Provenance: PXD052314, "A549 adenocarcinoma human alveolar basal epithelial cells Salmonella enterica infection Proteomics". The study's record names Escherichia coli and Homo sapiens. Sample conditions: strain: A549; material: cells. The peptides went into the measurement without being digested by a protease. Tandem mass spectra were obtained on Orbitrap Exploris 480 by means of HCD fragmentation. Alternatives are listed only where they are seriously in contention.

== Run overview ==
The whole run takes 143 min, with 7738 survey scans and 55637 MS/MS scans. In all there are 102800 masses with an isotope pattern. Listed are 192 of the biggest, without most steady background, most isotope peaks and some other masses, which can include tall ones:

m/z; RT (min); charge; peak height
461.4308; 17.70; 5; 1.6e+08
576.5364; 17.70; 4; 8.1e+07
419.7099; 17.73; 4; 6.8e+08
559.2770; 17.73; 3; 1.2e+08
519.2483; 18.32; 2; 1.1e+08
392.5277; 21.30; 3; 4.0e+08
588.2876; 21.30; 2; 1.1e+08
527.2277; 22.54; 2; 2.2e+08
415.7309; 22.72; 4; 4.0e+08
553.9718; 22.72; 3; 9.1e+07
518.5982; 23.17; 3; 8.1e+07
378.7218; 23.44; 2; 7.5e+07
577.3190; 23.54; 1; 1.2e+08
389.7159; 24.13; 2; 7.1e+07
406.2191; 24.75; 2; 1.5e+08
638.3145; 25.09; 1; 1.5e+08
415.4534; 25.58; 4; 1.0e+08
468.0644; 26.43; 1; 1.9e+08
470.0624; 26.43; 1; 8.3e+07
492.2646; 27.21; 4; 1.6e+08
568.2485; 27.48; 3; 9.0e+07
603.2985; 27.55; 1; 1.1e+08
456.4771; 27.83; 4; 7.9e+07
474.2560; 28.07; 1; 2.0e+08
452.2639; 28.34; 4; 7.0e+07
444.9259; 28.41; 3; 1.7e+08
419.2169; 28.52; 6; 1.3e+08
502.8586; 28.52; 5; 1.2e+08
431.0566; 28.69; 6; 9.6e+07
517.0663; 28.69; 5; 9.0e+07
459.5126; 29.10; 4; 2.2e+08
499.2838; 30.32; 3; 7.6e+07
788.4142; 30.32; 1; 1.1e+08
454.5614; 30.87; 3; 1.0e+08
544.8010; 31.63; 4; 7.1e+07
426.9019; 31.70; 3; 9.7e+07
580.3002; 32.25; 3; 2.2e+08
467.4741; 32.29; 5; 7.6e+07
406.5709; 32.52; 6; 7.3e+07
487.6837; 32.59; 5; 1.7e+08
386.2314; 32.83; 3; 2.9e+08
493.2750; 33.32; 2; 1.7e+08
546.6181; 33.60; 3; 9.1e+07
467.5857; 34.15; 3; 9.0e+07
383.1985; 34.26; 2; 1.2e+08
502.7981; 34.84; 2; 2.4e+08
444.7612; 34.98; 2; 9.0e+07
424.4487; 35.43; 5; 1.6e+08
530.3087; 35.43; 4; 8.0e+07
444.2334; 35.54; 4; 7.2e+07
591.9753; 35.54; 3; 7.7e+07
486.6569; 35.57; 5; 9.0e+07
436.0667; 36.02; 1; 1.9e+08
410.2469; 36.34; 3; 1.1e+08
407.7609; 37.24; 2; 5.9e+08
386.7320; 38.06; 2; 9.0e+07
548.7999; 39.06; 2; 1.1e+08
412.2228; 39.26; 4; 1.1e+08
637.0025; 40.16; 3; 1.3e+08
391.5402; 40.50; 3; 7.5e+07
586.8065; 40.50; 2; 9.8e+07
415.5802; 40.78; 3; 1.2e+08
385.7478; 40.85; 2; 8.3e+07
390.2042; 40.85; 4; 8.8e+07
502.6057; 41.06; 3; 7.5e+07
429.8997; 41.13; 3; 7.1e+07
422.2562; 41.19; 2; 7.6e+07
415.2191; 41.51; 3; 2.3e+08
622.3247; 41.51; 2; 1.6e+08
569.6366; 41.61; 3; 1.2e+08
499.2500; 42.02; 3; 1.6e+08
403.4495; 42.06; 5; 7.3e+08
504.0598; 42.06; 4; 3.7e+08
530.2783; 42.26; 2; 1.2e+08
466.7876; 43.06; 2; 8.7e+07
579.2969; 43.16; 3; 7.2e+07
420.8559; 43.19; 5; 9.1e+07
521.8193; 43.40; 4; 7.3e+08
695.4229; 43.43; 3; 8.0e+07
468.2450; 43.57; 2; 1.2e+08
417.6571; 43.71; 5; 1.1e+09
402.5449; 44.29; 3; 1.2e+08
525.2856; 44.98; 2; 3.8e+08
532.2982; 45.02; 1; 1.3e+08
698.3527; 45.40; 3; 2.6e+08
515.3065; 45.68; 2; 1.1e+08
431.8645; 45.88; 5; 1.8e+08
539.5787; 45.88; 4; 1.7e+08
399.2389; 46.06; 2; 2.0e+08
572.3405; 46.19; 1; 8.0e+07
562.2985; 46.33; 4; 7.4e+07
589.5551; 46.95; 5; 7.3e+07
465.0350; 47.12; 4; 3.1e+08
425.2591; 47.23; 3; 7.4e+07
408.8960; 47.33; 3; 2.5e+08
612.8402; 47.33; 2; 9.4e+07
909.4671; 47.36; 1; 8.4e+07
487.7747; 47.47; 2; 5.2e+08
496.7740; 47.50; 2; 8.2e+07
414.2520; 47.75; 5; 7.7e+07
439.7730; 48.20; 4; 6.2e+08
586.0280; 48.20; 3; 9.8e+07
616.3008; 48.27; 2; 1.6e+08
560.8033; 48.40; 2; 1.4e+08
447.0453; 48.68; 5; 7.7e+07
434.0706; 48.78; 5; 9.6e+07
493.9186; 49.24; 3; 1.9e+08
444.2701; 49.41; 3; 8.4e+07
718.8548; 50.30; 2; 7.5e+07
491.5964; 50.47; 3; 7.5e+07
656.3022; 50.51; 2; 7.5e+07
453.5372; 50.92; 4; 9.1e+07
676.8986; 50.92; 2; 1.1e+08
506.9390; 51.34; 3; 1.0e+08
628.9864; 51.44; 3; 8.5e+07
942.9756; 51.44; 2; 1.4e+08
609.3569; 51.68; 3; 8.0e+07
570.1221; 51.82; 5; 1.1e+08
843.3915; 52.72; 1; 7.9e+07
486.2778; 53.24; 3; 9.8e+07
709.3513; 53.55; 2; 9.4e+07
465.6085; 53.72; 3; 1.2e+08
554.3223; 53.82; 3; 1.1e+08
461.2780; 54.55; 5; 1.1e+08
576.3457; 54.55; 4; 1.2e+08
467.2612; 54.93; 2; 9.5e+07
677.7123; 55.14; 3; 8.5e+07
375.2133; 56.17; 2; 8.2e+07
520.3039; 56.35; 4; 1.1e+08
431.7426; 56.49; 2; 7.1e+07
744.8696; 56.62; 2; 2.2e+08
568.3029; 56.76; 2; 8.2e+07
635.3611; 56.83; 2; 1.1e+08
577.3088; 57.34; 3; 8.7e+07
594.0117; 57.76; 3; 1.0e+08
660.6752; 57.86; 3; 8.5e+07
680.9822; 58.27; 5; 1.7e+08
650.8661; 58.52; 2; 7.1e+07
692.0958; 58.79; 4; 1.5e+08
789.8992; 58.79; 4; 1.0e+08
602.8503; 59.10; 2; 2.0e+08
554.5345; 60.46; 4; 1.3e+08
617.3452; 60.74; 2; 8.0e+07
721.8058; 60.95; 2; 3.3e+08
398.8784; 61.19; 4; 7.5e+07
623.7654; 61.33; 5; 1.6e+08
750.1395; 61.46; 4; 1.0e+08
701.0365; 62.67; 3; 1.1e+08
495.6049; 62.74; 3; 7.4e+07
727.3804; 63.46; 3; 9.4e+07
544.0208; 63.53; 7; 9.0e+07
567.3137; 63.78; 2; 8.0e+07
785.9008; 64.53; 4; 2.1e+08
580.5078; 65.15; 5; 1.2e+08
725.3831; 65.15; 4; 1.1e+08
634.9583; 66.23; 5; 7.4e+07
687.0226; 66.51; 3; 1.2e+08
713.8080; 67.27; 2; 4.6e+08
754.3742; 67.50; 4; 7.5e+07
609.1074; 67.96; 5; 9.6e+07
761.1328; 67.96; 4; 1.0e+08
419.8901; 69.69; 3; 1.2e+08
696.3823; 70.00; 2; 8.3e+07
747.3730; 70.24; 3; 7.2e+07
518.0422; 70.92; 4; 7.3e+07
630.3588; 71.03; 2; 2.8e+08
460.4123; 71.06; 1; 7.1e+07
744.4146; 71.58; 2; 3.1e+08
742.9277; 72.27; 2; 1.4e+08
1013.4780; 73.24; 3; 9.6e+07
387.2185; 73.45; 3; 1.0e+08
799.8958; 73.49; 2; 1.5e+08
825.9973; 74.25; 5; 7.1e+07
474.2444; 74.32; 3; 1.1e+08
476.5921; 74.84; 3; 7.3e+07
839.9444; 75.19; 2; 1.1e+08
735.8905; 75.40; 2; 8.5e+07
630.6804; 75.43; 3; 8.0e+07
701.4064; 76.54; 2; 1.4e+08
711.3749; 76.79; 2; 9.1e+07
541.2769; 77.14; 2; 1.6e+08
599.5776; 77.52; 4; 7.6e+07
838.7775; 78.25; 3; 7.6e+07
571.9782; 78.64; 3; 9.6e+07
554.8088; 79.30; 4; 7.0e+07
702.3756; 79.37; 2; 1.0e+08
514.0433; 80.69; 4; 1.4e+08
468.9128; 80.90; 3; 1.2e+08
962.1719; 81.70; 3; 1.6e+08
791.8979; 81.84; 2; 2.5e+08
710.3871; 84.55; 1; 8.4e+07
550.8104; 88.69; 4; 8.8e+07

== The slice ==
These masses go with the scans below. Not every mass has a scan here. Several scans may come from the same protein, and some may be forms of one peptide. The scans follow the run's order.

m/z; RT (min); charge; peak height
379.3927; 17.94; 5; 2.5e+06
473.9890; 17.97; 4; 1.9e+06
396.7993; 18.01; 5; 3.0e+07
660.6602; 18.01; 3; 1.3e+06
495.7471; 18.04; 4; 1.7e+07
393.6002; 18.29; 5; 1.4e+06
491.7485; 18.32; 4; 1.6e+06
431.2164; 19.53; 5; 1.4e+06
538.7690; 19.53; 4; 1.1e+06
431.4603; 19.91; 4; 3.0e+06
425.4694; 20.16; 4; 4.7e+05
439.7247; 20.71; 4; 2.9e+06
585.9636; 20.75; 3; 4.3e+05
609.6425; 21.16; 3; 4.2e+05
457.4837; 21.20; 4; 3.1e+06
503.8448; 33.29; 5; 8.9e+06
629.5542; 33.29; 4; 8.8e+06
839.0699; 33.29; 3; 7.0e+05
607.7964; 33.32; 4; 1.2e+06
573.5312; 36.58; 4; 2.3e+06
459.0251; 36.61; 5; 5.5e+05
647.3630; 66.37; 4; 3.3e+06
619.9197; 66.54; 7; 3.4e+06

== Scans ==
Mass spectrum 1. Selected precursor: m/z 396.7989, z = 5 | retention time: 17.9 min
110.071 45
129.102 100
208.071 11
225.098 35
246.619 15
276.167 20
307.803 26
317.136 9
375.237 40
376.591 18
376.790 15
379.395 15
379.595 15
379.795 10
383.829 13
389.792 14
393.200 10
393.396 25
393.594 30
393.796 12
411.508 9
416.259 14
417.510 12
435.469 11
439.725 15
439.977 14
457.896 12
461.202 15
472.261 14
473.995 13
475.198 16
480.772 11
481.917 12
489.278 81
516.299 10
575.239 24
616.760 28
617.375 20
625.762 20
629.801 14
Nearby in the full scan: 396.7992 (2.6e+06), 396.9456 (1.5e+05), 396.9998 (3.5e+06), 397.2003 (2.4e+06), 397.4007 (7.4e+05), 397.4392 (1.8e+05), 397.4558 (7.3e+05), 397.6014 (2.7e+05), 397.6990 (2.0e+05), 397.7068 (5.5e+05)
Match: SHGTHEYHAETIKNVRT
Est. probability: 99%
Other candidates: none in contention
Source protein: Pyruvate kinase PKM (PKM, P14618)
Ion assignments:
- 110.071: immonium H
- 225.098: b2
- 276.167: y2
- 317.136: b8³⁺
- 375.237: y3
- 379.395: y16⁵⁺
- 379.595: y16⁵⁺+i
- 379.795: y16⁵⁺+2i
- 383.829: b10³⁺
- 393.200: parent-H2O⁵⁺
- 393.396: parent-NH3⁵⁺
- 393.594: parent-NH3⁵⁺+i
- 393.796: parent-NH3⁵⁺+2i
- 416.259: y7²⁺
- 417.510: b11³⁺
- 472.261: y8-NH3²⁺
- 475.198: b8²⁺
- 480.772: y8²⁺
- 489.278: y4
- 516.299: y9²⁺
- 575.239: b10²⁺
- 616.760: b11-H2O²⁺
- 617.375: y5
- 625.762: b11²⁺

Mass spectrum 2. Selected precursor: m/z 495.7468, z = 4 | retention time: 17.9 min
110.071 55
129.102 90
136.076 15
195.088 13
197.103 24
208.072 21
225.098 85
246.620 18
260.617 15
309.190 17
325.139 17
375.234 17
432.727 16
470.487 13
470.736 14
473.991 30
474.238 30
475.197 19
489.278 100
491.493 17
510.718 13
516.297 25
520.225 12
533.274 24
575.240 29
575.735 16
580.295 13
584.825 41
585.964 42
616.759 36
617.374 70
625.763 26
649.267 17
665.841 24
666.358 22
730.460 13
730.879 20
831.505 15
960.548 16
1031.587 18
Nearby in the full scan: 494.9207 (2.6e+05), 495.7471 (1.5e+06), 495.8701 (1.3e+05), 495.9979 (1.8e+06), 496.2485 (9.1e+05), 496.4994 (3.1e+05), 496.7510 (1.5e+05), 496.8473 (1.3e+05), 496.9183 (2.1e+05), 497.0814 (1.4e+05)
The same neutral mass as scan 1, in a different charge state and at about the same time. Recurring here: scan 1's b2, b8²⁺, b10²⁺, b11²⁺, y3, y4, y5 and y9²⁺.
Match: SHGTHEYHAETIKNVRT
Est. probability: 99%
Other candidates: none in contention
Source protein: Pyruvate kinase PKM (PKM, P14618)
Ion assignments:
- 110.071: immonium H
- 136.076: immonium Y
- 195.088: int(HG)
- 197.103: a2
- 225.098: b2
- 260.617: b5²⁺
- 309.190: y5²⁺
- 325.139: b6²⁺
- 375.234: y3
- 473.991: y16⁴⁺
- 474.238: y16⁴⁺+i
- 475.197: b8²⁺
- 489.278: y4
- 491.493: parent-NH3⁴⁺
- 510.718: b9²⁺
- 516.297: y9²⁺
- 520.225: b5
- 533.274: y13³⁺
- 575.240: b10²⁺
- 584.825: y10²⁺
- 585.964: y15³⁺
- 616.759: b11-H2O²⁺
- 617.374: y5
- 625.763: b11²⁺
- 649.267: b6
- 666.358: y11²⁺
- 730.460: y6
- 730.879: y12²⁺
- 831.505: y7
- 960.548: y8
- 1031.587: y9

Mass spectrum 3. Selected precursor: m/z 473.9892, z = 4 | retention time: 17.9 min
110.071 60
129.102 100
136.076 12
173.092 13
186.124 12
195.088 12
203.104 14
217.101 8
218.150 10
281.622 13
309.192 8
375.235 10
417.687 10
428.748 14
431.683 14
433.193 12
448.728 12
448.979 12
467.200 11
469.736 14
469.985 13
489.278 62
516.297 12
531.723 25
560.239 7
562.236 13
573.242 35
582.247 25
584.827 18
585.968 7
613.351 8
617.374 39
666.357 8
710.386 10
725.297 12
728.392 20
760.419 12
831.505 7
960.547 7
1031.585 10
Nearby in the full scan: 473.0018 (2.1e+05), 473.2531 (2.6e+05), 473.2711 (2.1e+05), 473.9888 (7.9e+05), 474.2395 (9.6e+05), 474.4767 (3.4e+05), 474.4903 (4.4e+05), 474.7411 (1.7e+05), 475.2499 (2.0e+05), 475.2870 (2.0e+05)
Compared with scan 2, this peptide measures about 87.03 Da lighter. The peaks in common include that scan's y5²⁺, y7, y8, y9, y9²⁺, y10²⁺, y11²⁺ and y15³⁺. Moved by the same mass, divided by the ion's charge: scan 2's b5 to 433.193 (b4 here), b5²⁺ to 217.101 (b4²⁺ here), b6 to 562.236 (b5 here), b6²⁺ to 281.622 (b5²⁺ here), b8²⁺ to 431.683 (b7²⁺ here).
Match: HGTHEYHAETIKNVRT
Est. probability: 99%
Other candidates: none in contention
Source protein: Pyruvate kinase PKM (PKM, P14618)
Ion assignments:
- 110.071: immonium H
- 136.076: immonium Y
- 195.088: b2
- 217.101: b4²⁺
- 281.622: b5²⁺
- 309.192: y5²⁺
- 375.235: y3
- 431.683: b7²⁺
- 433.193: b4
- 467.200: b8²⁺
- 469.736: parent-NH3⁴⁺
- 469.985: parent-NH3⁴⁺+i
- 489.278: y4
- 516.297: y9²⁺
- 531.723: b9²⁺
- 562.236: b5
- 573.242: b10-H2O²⁺
- 582.247: b10²⁺
- 584.827: y10²⁺
- 585.968: y15³⁺
- 617.374: y5
- 666.357: y11²⁺
- 725.297: b6
- 831.505: y7
- 960.547: y8
- 1031.585: y9

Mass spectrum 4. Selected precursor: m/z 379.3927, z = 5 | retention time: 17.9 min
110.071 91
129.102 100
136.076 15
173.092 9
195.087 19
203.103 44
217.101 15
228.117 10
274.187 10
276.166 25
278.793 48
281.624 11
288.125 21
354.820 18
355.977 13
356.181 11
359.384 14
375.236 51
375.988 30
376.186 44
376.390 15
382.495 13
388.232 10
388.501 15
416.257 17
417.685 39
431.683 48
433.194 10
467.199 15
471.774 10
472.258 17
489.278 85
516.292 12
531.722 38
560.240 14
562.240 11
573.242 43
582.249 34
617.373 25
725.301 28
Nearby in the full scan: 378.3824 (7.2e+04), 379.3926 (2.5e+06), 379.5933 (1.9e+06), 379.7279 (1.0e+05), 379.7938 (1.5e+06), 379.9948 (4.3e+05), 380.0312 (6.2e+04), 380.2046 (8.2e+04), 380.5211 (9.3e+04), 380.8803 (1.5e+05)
The same neutral mass as scan 3, at another charge and at about the same time. Shared peaks include scan 3's b7²⁺, b8²⁺, b9²⁺, b10²⁺, y3, y4, y5 and y9²⁺.
Match: HGTHEYHAETIKNVRT
Est. probability: 99%
Other candidates: none in contention
Source protein: Pyruvate kinase PKM (PKM, P14618)
Ion assignments:
- 110.071: immonium H
- 136.076: immonium Y
- 195.087: b2
- 217.101: b4²⁺
- 276.166: y2
- 281.624: b5²⁺
- 288.125: b7³⁺
- 354.820: b9³⁺
- 375.236: y3
- 375.988: parent-NH3⁵⁺
- 376.186: parent-NH3⁵⁺+i
- 376.390: parent-NH3⁵⁺+2i
- 388.501: b10³⁺
- 416.257: y7²⁺
- 431.683: b7²⁺
- 433.194: b4
- 467.199: b8²⁺
- 471.774: y8-H2O²⁺
- 472.258: y4-NH3
- 489.278: y4
- 516.292: y9²⁺
- 531.722: b9²⁺
- 562.240: b5
- 573.242: b10-H2O²⁺
- 582.249: b10²⁺
- 617.373: y5
- 725.301: b6

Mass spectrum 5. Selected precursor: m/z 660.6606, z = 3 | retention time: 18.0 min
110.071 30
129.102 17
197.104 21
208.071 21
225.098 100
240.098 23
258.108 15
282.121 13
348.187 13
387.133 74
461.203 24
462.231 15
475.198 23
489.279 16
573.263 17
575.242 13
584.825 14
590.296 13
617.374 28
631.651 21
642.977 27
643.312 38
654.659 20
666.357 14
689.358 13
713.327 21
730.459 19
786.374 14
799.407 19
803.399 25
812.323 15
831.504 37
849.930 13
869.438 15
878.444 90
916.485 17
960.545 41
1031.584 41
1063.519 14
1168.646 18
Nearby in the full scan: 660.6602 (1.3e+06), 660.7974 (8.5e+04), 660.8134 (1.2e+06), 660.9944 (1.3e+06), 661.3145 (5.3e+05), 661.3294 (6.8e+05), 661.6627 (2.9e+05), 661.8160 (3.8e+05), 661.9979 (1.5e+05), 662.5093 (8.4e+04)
The same neutral mass as scan 1, in a different charge state and at about the same time. The peaks in common include scan 1's b2, b8²⁺, b10²⁺, y4 and y5.
Match: SHGTHEYHAETIKNVRT
Est. probability: 99%
Other candidates: none in contention
Source protein: Pyruvate kinase PKM (PKM, P14618)
Ion assignments:
- 110.071: immonium H
- 197.104: a2
- 225.098: b2
- 282.121: b3
- 475.198: b8²⁺
- 489.279: y4
- 575.242: b10²⁺
- 584.825: y10²⁺
- 617.374: y5
- 631.651: y16³⁺
- 654.659: parent-H2O³⁺
- 666.357: y11²⁺
- 730.459: y6
- 799.407: y13²⁺
- 812.323: b7
- 831.504: y7
- 849.930: y14²⁺
- 869.438: y15-H2O²⁺
- 878.444: y15²⁺
- 960.545: y8
- 1031.584: y9
- 1168.646: y10
Likely interfering peptide: EQM(+15.99)LNVQNKNS/2 at m/z 660.81, with b2 258.108, y3 348.187, y4 462.231, y6 689.358, y7 803.399, y8 916.485, y9 1063.519

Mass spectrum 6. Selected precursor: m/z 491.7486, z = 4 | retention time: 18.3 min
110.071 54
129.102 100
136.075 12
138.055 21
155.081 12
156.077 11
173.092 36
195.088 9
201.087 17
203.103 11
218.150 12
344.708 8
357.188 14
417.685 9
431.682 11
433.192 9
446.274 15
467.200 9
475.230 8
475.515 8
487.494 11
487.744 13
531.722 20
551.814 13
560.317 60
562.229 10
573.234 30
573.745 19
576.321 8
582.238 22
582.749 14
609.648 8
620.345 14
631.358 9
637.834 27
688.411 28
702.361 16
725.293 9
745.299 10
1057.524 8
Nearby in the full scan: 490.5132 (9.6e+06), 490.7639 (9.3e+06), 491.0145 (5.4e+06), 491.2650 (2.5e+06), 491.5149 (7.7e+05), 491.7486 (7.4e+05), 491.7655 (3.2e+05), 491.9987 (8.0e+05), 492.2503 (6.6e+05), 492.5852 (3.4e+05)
Compared with scan 3, the neutral mass is about 71.04 Da heavier. Shared peaks include scan 3's b2, b4, b5, b6, b7²⁺, b8²⁺, b9²⁺ and b10²⁺. Shifted by that mass, divided by the ion's charge: scan 3's y3 to 446.274 (y4 here), y4 to 560.317 (y5 here), y5 to 688.411 (y6 here), y5²⁺ to 344.708 (y6²⁺ here), y9²⁺ to 551.814 (y10²⁺ here).
Match: HGTHEYHAETIKNVRTA
Est. probability: 99%
Other candidates: none in contention
Source protein: Pyruvate kinase PKM (PKM, P14618)
Ion assignments:
- 110.071: immonium H
- 136.075: immonium Y
- 173.092: y2-H2O
- 195.088: b2
- 201.087: int(AE)
- 344.708: y6²⁺
- 431.682: b7²⁺
- 433.192: b4
- 446.274: y4
- 467.200: b8²⁺
- 487.494: parent-NH3⁴⁺
- 487.744: parent-NH3⁴⁺+i
- 531.722: b9²⁺
- 551.814: y10²⁺
- 560.317: y5
- 562.229: b5
- 573.234: b10-H2O²⁺
- 582.238: b10²⁺
- 609.648: y16³⁺
- 620.345: y11²⁺
- 688.411: y6
- 725.293: b6

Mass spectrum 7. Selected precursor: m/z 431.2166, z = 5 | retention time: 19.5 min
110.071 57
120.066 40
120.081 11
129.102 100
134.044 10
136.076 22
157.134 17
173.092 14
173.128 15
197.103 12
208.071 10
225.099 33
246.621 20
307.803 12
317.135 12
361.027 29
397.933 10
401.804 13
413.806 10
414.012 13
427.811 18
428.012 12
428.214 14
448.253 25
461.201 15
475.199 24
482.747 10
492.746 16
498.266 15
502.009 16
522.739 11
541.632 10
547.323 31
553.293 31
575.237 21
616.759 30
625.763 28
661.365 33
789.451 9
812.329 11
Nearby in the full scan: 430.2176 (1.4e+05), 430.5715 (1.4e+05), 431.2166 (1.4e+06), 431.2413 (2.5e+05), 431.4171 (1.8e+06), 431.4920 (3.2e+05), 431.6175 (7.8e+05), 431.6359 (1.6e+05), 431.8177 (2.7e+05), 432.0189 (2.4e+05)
Against scan 5, this peptide measures about 172.09 Da heavier. The peaks in common include that scan's b2, b7, b8²⁺ and b10²⁺. Shifted by that mass: that scan's y4 to 661.365 (y6 here), y5 to 789.451 (y7 here).
Match: SHGTHEYHAETIKNVRTAT
Est. probability: 99%
Other candidates: none in contention
Source protein: Pyruvate kinase PKM (PKM, P14618)
Ion assignments:
- 110.071: immonium H
- 120.066: y1
- 136.076: immonium Y
- 173.092: y2-H2O
- 197.103: a2
- 225.099: b2
- 317.135: b8³⁺
- 427.811: parent-NH3⁵⁺
- 428.012: parent-NH3⁵⁺+i
- 428.214: parent-NH3⁵⁺+2i
- 448.253: y4
- 475.199: b8²⁺
- 547.323: y5
- 575.237: b10²⁺
- 616.759: b11-H2O²⁺
- 625.763: b11²⁺
- 661.365: y6
- 789.451: y7
- 812.329: b7

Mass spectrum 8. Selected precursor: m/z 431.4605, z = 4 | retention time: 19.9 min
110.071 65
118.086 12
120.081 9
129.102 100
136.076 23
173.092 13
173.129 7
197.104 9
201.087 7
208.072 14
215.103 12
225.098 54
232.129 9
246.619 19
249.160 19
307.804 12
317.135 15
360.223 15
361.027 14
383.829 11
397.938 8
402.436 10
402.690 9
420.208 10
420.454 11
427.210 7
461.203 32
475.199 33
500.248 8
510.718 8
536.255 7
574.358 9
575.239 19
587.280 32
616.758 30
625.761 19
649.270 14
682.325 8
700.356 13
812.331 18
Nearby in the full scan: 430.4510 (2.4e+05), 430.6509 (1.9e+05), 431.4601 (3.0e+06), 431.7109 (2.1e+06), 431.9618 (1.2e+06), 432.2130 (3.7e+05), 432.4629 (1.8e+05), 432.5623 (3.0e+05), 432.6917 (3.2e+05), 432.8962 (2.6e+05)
Relative to scan 2, the neutral mass is about 257.15 Da lighter. Recurring here: scan 2's b2, b6, b8²⁺, b9²⁺, b10²⁺ and b11²⁺. Moved by the same mass, divided by the ion's charge: that scan's y3 to 118.086 (y1 here), y4 to 232.129 (y2 here), y5 to 360.223 (y3 here), y7 to 574.358 (y5 here), y15³⁺ to 500.248 (y13³⁺ here).
Match: SHGTHEYHAETIKNV
Est. probability: 99%
Other candidates: none in contention
Source protein: Pyruvate kinase PKM (PKM, P14618)
Ion assignments:
- 110.071: immonium H
- 118.086: y1
- 136.076: immonium Y
- 173.092: int(AE-CO)
- 197.104: a2
- 201.087: int(AE)
- 215.103: y2-NH3
- 225.098: b2
- 232.129: y2
- 317.135: b8³⁺
- 360.223: y3
- 383.829: b10³⁺
- 475.199: b8²⁺
- 500.248: y13³⁺
- 510.718: b9²⁺
- 574.358: y5
- 575.239: b10²⁺
- 616.758: b11-H2O²⁺
- 625.761: b11²⁺
- 649.270: b6
- 812.331: b7

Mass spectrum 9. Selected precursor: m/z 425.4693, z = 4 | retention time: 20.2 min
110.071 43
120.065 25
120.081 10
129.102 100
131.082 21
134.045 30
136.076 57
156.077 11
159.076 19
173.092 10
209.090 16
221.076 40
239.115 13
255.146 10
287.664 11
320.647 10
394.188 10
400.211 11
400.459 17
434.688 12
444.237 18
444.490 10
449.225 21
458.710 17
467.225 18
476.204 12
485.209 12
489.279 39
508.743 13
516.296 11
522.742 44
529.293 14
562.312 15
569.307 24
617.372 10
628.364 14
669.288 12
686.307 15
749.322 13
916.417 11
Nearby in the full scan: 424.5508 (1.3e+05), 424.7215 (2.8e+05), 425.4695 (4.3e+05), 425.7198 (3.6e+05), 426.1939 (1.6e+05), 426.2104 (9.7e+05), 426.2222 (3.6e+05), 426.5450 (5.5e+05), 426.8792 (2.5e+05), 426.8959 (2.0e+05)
Against scan 4, the neutral mass is about 194.08 Da lighter. Shared peaks include scan 4's y4, y5 and y9²⁺. Shifted by that mass, divided by the ion's charge: that scan's b4 to 239.115 (b2 here), b9²⁺ to 434.688 (b7²⁺ here), b10²⁺ to 485.209 (b8²⁺ here).
Match: THEYHAETIKNVRT
Est. probability: 99%
Other candidates: none in contention
Source protein: Pyruvate kinase PKM (PKM, P14618)
Ion assignments:
- 110.071: immonium H
- 120.065: y1
- 136.076: immonium Y
- 239.115: b2
- 400.211: y13⁴⁺
- 400.459: y13⁴⁺+i
- 434.688: b7²⁺
- 476.204: b8-H2O²⁺
- 485.209: b8²⁺
- 489.279: y4
- 516.296: y9²⁺
- 617.372: y5

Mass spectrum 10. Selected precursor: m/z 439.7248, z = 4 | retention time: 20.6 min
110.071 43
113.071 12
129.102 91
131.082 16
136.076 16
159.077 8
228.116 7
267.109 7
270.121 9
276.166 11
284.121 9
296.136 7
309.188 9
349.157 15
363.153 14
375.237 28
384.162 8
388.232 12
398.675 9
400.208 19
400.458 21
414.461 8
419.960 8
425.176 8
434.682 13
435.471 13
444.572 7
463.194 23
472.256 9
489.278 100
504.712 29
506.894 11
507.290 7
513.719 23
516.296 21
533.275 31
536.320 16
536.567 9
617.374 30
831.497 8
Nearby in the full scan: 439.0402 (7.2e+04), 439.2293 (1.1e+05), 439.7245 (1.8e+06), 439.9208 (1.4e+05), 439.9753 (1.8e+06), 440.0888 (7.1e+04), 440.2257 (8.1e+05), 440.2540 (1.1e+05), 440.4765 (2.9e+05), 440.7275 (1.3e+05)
Compared with scan 9, this peptide measures about 57.02 Da heavier. Shared peaks include that scan's y4, y5, y9²⁺ and y13⁴⁺. Moved by the same mass, divided by the ion's charge: that scan's b2 to 296.136 (b3 here), b7²⁺ to 463.194 (b8²⁺ here), b8²⁺ to 513.719 (b9²⁺ here).
Match: GTHEYHAETIKNVRT
Est. probability: 99%
Other candidates: none in contention
Source protein: Pyruvate kinase PKM (PKM, P14618)
Ion assignments:
- 110.071: immonium H
- 131.082: a2
- 136.076: immonium Y
- 159.077: b2
- 267.109: int(HE)
- 276.166: y2
- 296.136: b3
- 309.188: y5²⁺
- 363.153: b6²⁺
- 375.237: y3
- 398.675: b7²⁺
- 400.208: y13⁴⁺
- 400.458: y13⁴⁺+i
- 425.176: b4
- 435.471: parent-NH3⁴⁺
- 444.572: y11³⁺
- 463.194: b8²⁺
- 472.256: y4-NH3
- 489.278: y4
- 504.712: b9-H2O²⁺
- 507.290: y9-H2O²⁺
- 513.719: b9²⁺
- 516.296: y9²⁺
- 533.275: y13³⁺
- 617.374: y5
- 831.497: y7

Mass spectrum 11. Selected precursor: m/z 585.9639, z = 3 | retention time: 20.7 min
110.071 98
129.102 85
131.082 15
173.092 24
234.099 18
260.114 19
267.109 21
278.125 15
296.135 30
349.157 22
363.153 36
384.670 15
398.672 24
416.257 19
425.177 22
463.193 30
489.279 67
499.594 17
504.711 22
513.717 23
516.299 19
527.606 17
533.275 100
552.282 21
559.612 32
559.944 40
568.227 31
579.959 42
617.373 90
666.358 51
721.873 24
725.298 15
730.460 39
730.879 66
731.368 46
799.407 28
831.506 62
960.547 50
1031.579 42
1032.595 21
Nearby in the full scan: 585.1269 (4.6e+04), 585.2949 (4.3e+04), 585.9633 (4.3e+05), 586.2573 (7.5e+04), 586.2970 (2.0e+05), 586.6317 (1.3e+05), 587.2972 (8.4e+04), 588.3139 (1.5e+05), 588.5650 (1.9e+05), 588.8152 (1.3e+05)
The same neutral mass as scan 10, in a different charge state and at about the same time. The peaks in common include scan 10's b7²⁺, b8²⁺, b9²⁺, y4, y5, y7, y9²⁺ and y13³⁺.
Match: GTHEYHAETIKNVRT
Est. probability: 99%
Other candidates: none in contention
Source protein: Pyruvate kinase PKM (PKM, P14618)
Ion assignments:
- 110.071: immonium H
- 131.082: a2
- 267.109: int(HE)
- 278.125: b3-H2O
- 296.135: b3
- 363.153: b6²⁺
- 398.672: b7²⁺
- 416.257: y7²⁺
- 425.177: b4
- 463.193: b8²⁺
- 489.279: y4
- 504.711: b9-H2O²⁺
- 513.717: b9²⁺
- 516.299: y9²⁺
- 533.275: y13³⁺
- 579.959: parent-H2O³⁺
- 617.373: y5
- 666.358: y11²⁺
- 721.873: y12-H2O²⁺
- 725.298: b6
- 730.460: y6
- 730.879: y12²⁺
- 799.407: y13²⁺
- 831.506: y7
- 960.547: y8
- 1031.579: y9

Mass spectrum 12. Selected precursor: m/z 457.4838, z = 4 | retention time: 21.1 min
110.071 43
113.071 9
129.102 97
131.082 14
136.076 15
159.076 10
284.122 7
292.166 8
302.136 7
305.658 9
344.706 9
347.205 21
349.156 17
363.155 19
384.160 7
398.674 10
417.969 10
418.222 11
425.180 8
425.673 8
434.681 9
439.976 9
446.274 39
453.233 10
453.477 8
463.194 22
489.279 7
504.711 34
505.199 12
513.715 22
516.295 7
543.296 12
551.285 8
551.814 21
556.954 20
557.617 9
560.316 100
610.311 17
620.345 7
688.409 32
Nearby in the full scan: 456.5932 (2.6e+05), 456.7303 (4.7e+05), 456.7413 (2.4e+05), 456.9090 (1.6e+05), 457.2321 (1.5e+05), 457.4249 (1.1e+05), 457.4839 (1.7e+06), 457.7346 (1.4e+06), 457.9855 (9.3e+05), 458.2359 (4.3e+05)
Compared with scan 10, the neutral mass is about 71.04 Da heavier. Shared peaks include that scan's b2, b4, b6²⁺, b7²⁺, b8²⁺ and b9²⁺. Moved by the same mass, divided by the ion's charge: that scan's y2 to 347.205 (y3 here), y3 to 446.274 (y4 here), y4 to 560.316 (y5 here), y5 to 688.409 (y6 here), y5²⁺ to 344.706 (y6²⁺ here).
Match: GTHEYHAETIKNVRTA
Est. probability: 99%
Other candidates: none in contention
Source protein: Pyruvate kinase PKM (PKM, P14618)
Ion assignments:
- 110.071: immonium H
- 131.082: a2
- 136.076: immonium Y
- 159.076: b2
- 284.122: int(AET-H2O)
- 302.136: int(AET)
- 344.706: y6²⁺
- 347.205: y3
- 363.155: b6²⁺
- 398.674: b7²⁺
- 417.969: y14⁴⁺
- 418.222: y14⁴⁺+i
- 425.180: b4
- 446.274: y4
- 453.233: parent-NH3⁴⁺
- 463.194: b8²⁺
- 504.711: b9-H2O²⁺
- 513.715: b9²⁺
- 516.295: y9²⁺
- 543.296: y5-NH3
- 551.814: y10²⁺
- 556.954: y14³⁺
- 560.316: y5
- 620.345: y11²⁺
- 688.409: y6

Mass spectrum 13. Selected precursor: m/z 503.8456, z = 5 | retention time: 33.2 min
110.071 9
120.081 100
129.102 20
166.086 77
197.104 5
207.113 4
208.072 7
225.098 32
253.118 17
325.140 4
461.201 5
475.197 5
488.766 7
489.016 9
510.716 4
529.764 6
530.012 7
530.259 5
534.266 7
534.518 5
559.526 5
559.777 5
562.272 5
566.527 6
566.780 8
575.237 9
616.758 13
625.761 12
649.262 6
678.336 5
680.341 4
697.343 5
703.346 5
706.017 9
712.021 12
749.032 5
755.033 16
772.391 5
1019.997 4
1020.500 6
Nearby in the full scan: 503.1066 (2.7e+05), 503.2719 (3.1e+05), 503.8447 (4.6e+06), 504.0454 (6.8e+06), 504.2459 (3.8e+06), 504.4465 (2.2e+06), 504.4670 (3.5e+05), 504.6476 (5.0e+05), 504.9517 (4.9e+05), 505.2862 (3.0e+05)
Compared with scan 7, the neutral mass is about 363.14 Da heavier. Shared peaks include that scan's b2, b8²⁺, b10²⁺ and b11²⁺.
Match: SHGTHEYHAETIKNVRTATESF
Est. probability: 90%
Other candidates: none in contention
Source protein: Pyruvate kinase PKM (PKM, P14618)
Ion assignments:
- 110.071: immonium H
- 120.081: immonium F
- 166.086: y1
- 197.104: a2
- 225.098: b2
- 253.118: y2
- 325.140: b6²⁺
- 475.197: b8²⁺
- 510.716: b9²⁺
- 575.237: b10²⁺
- 616.758: b11-H2O²⁺
- 625.761: b11²⁺
- 649.262: b6
- 678.336: b18³⁺
- 712.021: b19³⁺
- 755.033: b20³⁺

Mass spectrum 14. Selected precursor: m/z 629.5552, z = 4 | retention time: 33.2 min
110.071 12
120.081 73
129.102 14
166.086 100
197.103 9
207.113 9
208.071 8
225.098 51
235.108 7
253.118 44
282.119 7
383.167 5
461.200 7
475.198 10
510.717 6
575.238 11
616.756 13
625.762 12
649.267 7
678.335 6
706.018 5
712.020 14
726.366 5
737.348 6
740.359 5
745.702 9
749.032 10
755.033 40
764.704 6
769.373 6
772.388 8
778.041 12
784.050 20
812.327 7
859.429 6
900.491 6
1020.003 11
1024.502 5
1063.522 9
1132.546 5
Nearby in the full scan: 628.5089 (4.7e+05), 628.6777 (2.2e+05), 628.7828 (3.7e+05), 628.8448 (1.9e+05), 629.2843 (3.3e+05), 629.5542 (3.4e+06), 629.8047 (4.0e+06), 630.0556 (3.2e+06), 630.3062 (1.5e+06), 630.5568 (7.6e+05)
The same neutral mass as scan 13, in a different charge state and at about the same time. Shared peaks include scan 13's b9²⁺, b10²⁺, b11²⁺, b18³⁺, b19³⁺, b20³⁺, y1 and y2.
Match: SHGTHEYHAETIKNVRTATESF
Est. probability: 99%
Other candidates: none in contention
Source protein: Pyruvate kinase PKM (PKM, P14618)
Ion assignments:
- 110.071: immonium H
- 120.081: immonium F
- 166.086: y1
- 197.103: a2
- 225.098: b2
- 235.108: y2-H2O
- 253.118: y2
- 282.119: b3
- 383.167: b4
- 475.198: b8²⁺
- 510.717: b9²⁺
- 575.238: b10²⁺
- 616.756: b11-H2O²⁺
- 625.762: b11²⁺
- 649.267: b6
- 678.335: b18³⁺
- 712.020: b19³⁺
- 737.348: b13-H2O²⁺
- 755.033: b20³⁺
- 784.050: b21³⁺
- 812.327: b7
- 1024.502: y9

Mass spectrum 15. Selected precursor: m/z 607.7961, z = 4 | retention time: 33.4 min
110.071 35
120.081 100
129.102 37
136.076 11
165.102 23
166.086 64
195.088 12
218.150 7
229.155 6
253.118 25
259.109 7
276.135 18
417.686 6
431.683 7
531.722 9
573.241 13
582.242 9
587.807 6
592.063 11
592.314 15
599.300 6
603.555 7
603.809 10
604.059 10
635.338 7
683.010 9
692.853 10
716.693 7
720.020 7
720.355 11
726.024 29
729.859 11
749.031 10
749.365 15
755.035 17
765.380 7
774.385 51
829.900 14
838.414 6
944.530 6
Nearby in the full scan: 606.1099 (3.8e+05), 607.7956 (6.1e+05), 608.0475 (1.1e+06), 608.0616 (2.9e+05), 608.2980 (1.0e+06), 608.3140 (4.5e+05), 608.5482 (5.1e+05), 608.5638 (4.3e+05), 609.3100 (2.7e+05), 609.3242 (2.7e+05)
Compared with scan 13, the neutral mass is about 87.04 Da lighter. Shared peaks include that scan's y1 and y2. Moved by the same mass, divided by the ion's charge: scan 13's b8²⁺ to 431.683 (b7²⁺ here), b10²⁺ to 531.722 (b9²⁺ here), b11²⁺ to 582.242 (b10²⁺ here), b19³⁺ to 683.010 (b18³⁺ here), b20³⁺ to 726.024 (b19³⁺ here).
Match: HGTHEYHAETIKNVRTATESF
Est. probability: 90%
Other candidates: none in contention
Source protein: Pyruvate kinase PKM (PKM, P14618)
Ion assignments:
- 110.071: immonium H
- 120.081: immonium F
- 136.076: immonium Y
- 166.086: y1
- 195.088: b2
- 253.118: y2
- 431.683: b7²⁺
- 531.722: b9²⁺
- 573.241: b10-H2O²⁺
- 582.242: b10²⁺
- 683.010: b18³⁺
- 726.024: b19³⁺
- 755.035: b20³⁺

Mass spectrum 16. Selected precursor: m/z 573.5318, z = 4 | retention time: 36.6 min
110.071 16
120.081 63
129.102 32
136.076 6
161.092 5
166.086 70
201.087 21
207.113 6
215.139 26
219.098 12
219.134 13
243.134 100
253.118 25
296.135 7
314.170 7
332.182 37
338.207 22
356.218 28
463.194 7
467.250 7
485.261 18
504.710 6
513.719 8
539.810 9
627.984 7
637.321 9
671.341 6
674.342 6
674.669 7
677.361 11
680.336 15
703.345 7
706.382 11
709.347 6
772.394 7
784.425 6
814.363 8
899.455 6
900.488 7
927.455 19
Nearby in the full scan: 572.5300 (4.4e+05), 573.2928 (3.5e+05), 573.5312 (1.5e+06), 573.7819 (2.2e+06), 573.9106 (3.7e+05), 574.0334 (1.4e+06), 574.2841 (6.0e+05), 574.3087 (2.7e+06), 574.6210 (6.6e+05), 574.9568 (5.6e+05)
Relative to scan 15, the neutral mass is about 137.06 Da lighter. Recurring here: that scan's y1 and y2. Moved by the same mass, divided by the ion's charge: that scan's b9²⁺ to 463.194 (b8²⁺ here), b10²⁺ to 513.719 (b9²⁺ here), b18³⁺ to 637.321 (b17³⁺ here), b19³⁺ to 680.336 (b18³⁺ here), b20³⁺ to 709.347 (b19³⁺ here).
Match: GTHEYHAETIKNVRTATESF
Est. probability: 90%
Other candidates: none in contention
Source protein: Pyruvate kinase PKM (PKM, P14618)
Ion assignments:
- 110.071: immonium H
- 120.081: immonium F
- 136.076: immonium Y
- 166.086: y1
- 253.118: y2
- 296.135: b3
- 463.194: b8²⁺
- 504.710: b9-H2O²⁺
- 513.719: b9²⁺
- 637.321: b17³⁺
- 680.336: b18³⁺
- 709.347: b19³⁺

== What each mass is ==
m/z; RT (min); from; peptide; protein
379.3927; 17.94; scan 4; HGTHEYHAETIKNVRT; PKM
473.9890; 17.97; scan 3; HGTHEYHAETIKNVRT; PKM
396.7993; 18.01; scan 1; SHGTHEYHAETIKNVRT; PKM
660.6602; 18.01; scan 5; SHGTHEYHAETIKNVRT; PKM
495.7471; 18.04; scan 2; SHGTHEYHAETIKNVRT; PKM
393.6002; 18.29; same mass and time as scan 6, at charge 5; HGTHEYHAETIKNVRTA; PKM
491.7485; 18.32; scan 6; HGTHEYHAETIKNVRTA; PKM
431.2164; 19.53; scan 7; SHGTHEYHAETIKNVRTAT; PKM
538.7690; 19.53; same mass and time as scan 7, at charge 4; SHGTHEYHAETIKNVRTAT; PKM
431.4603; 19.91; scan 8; SHGTHEYHAETIKNV; PKM
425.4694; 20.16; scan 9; THEYHAETIKNVRT; PKM
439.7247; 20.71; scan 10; GTHEYHAETIKNVRT; PKM
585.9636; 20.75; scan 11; GTHEYHAETIKNVRT; PKM
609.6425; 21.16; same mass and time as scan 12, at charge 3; GTHEYHAETIKNVRTA; PKM
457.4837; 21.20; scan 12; GTHEYHAETIKNVRTA; PKM
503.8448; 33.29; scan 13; SHGTHEYHAETIKNVRTATESF; PKM
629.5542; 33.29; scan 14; SHGTHEYHAETIKNVRTATESF; PKM
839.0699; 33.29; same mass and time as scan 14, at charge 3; SHGTHEYHAETIKNVRTATESF; PKM
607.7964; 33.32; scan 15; HGTHEYHAETIKNVRTATESF; PKM
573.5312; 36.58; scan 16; GTHEYHAETIKNVRTATESF; PKM
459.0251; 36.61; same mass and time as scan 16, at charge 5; GTHEYHAETIKNVRTATESF; PKM
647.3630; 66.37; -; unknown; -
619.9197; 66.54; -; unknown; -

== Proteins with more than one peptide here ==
- Scans 1, 2, 3, 4, 5, 6, 7, 8, 9, 10, 11, 12, 13, 14, 15 and 16: 11 peptides of Pyruvate kinase PKM (PKM, P14618). These scans cover residues 77-98 of its 531 residues.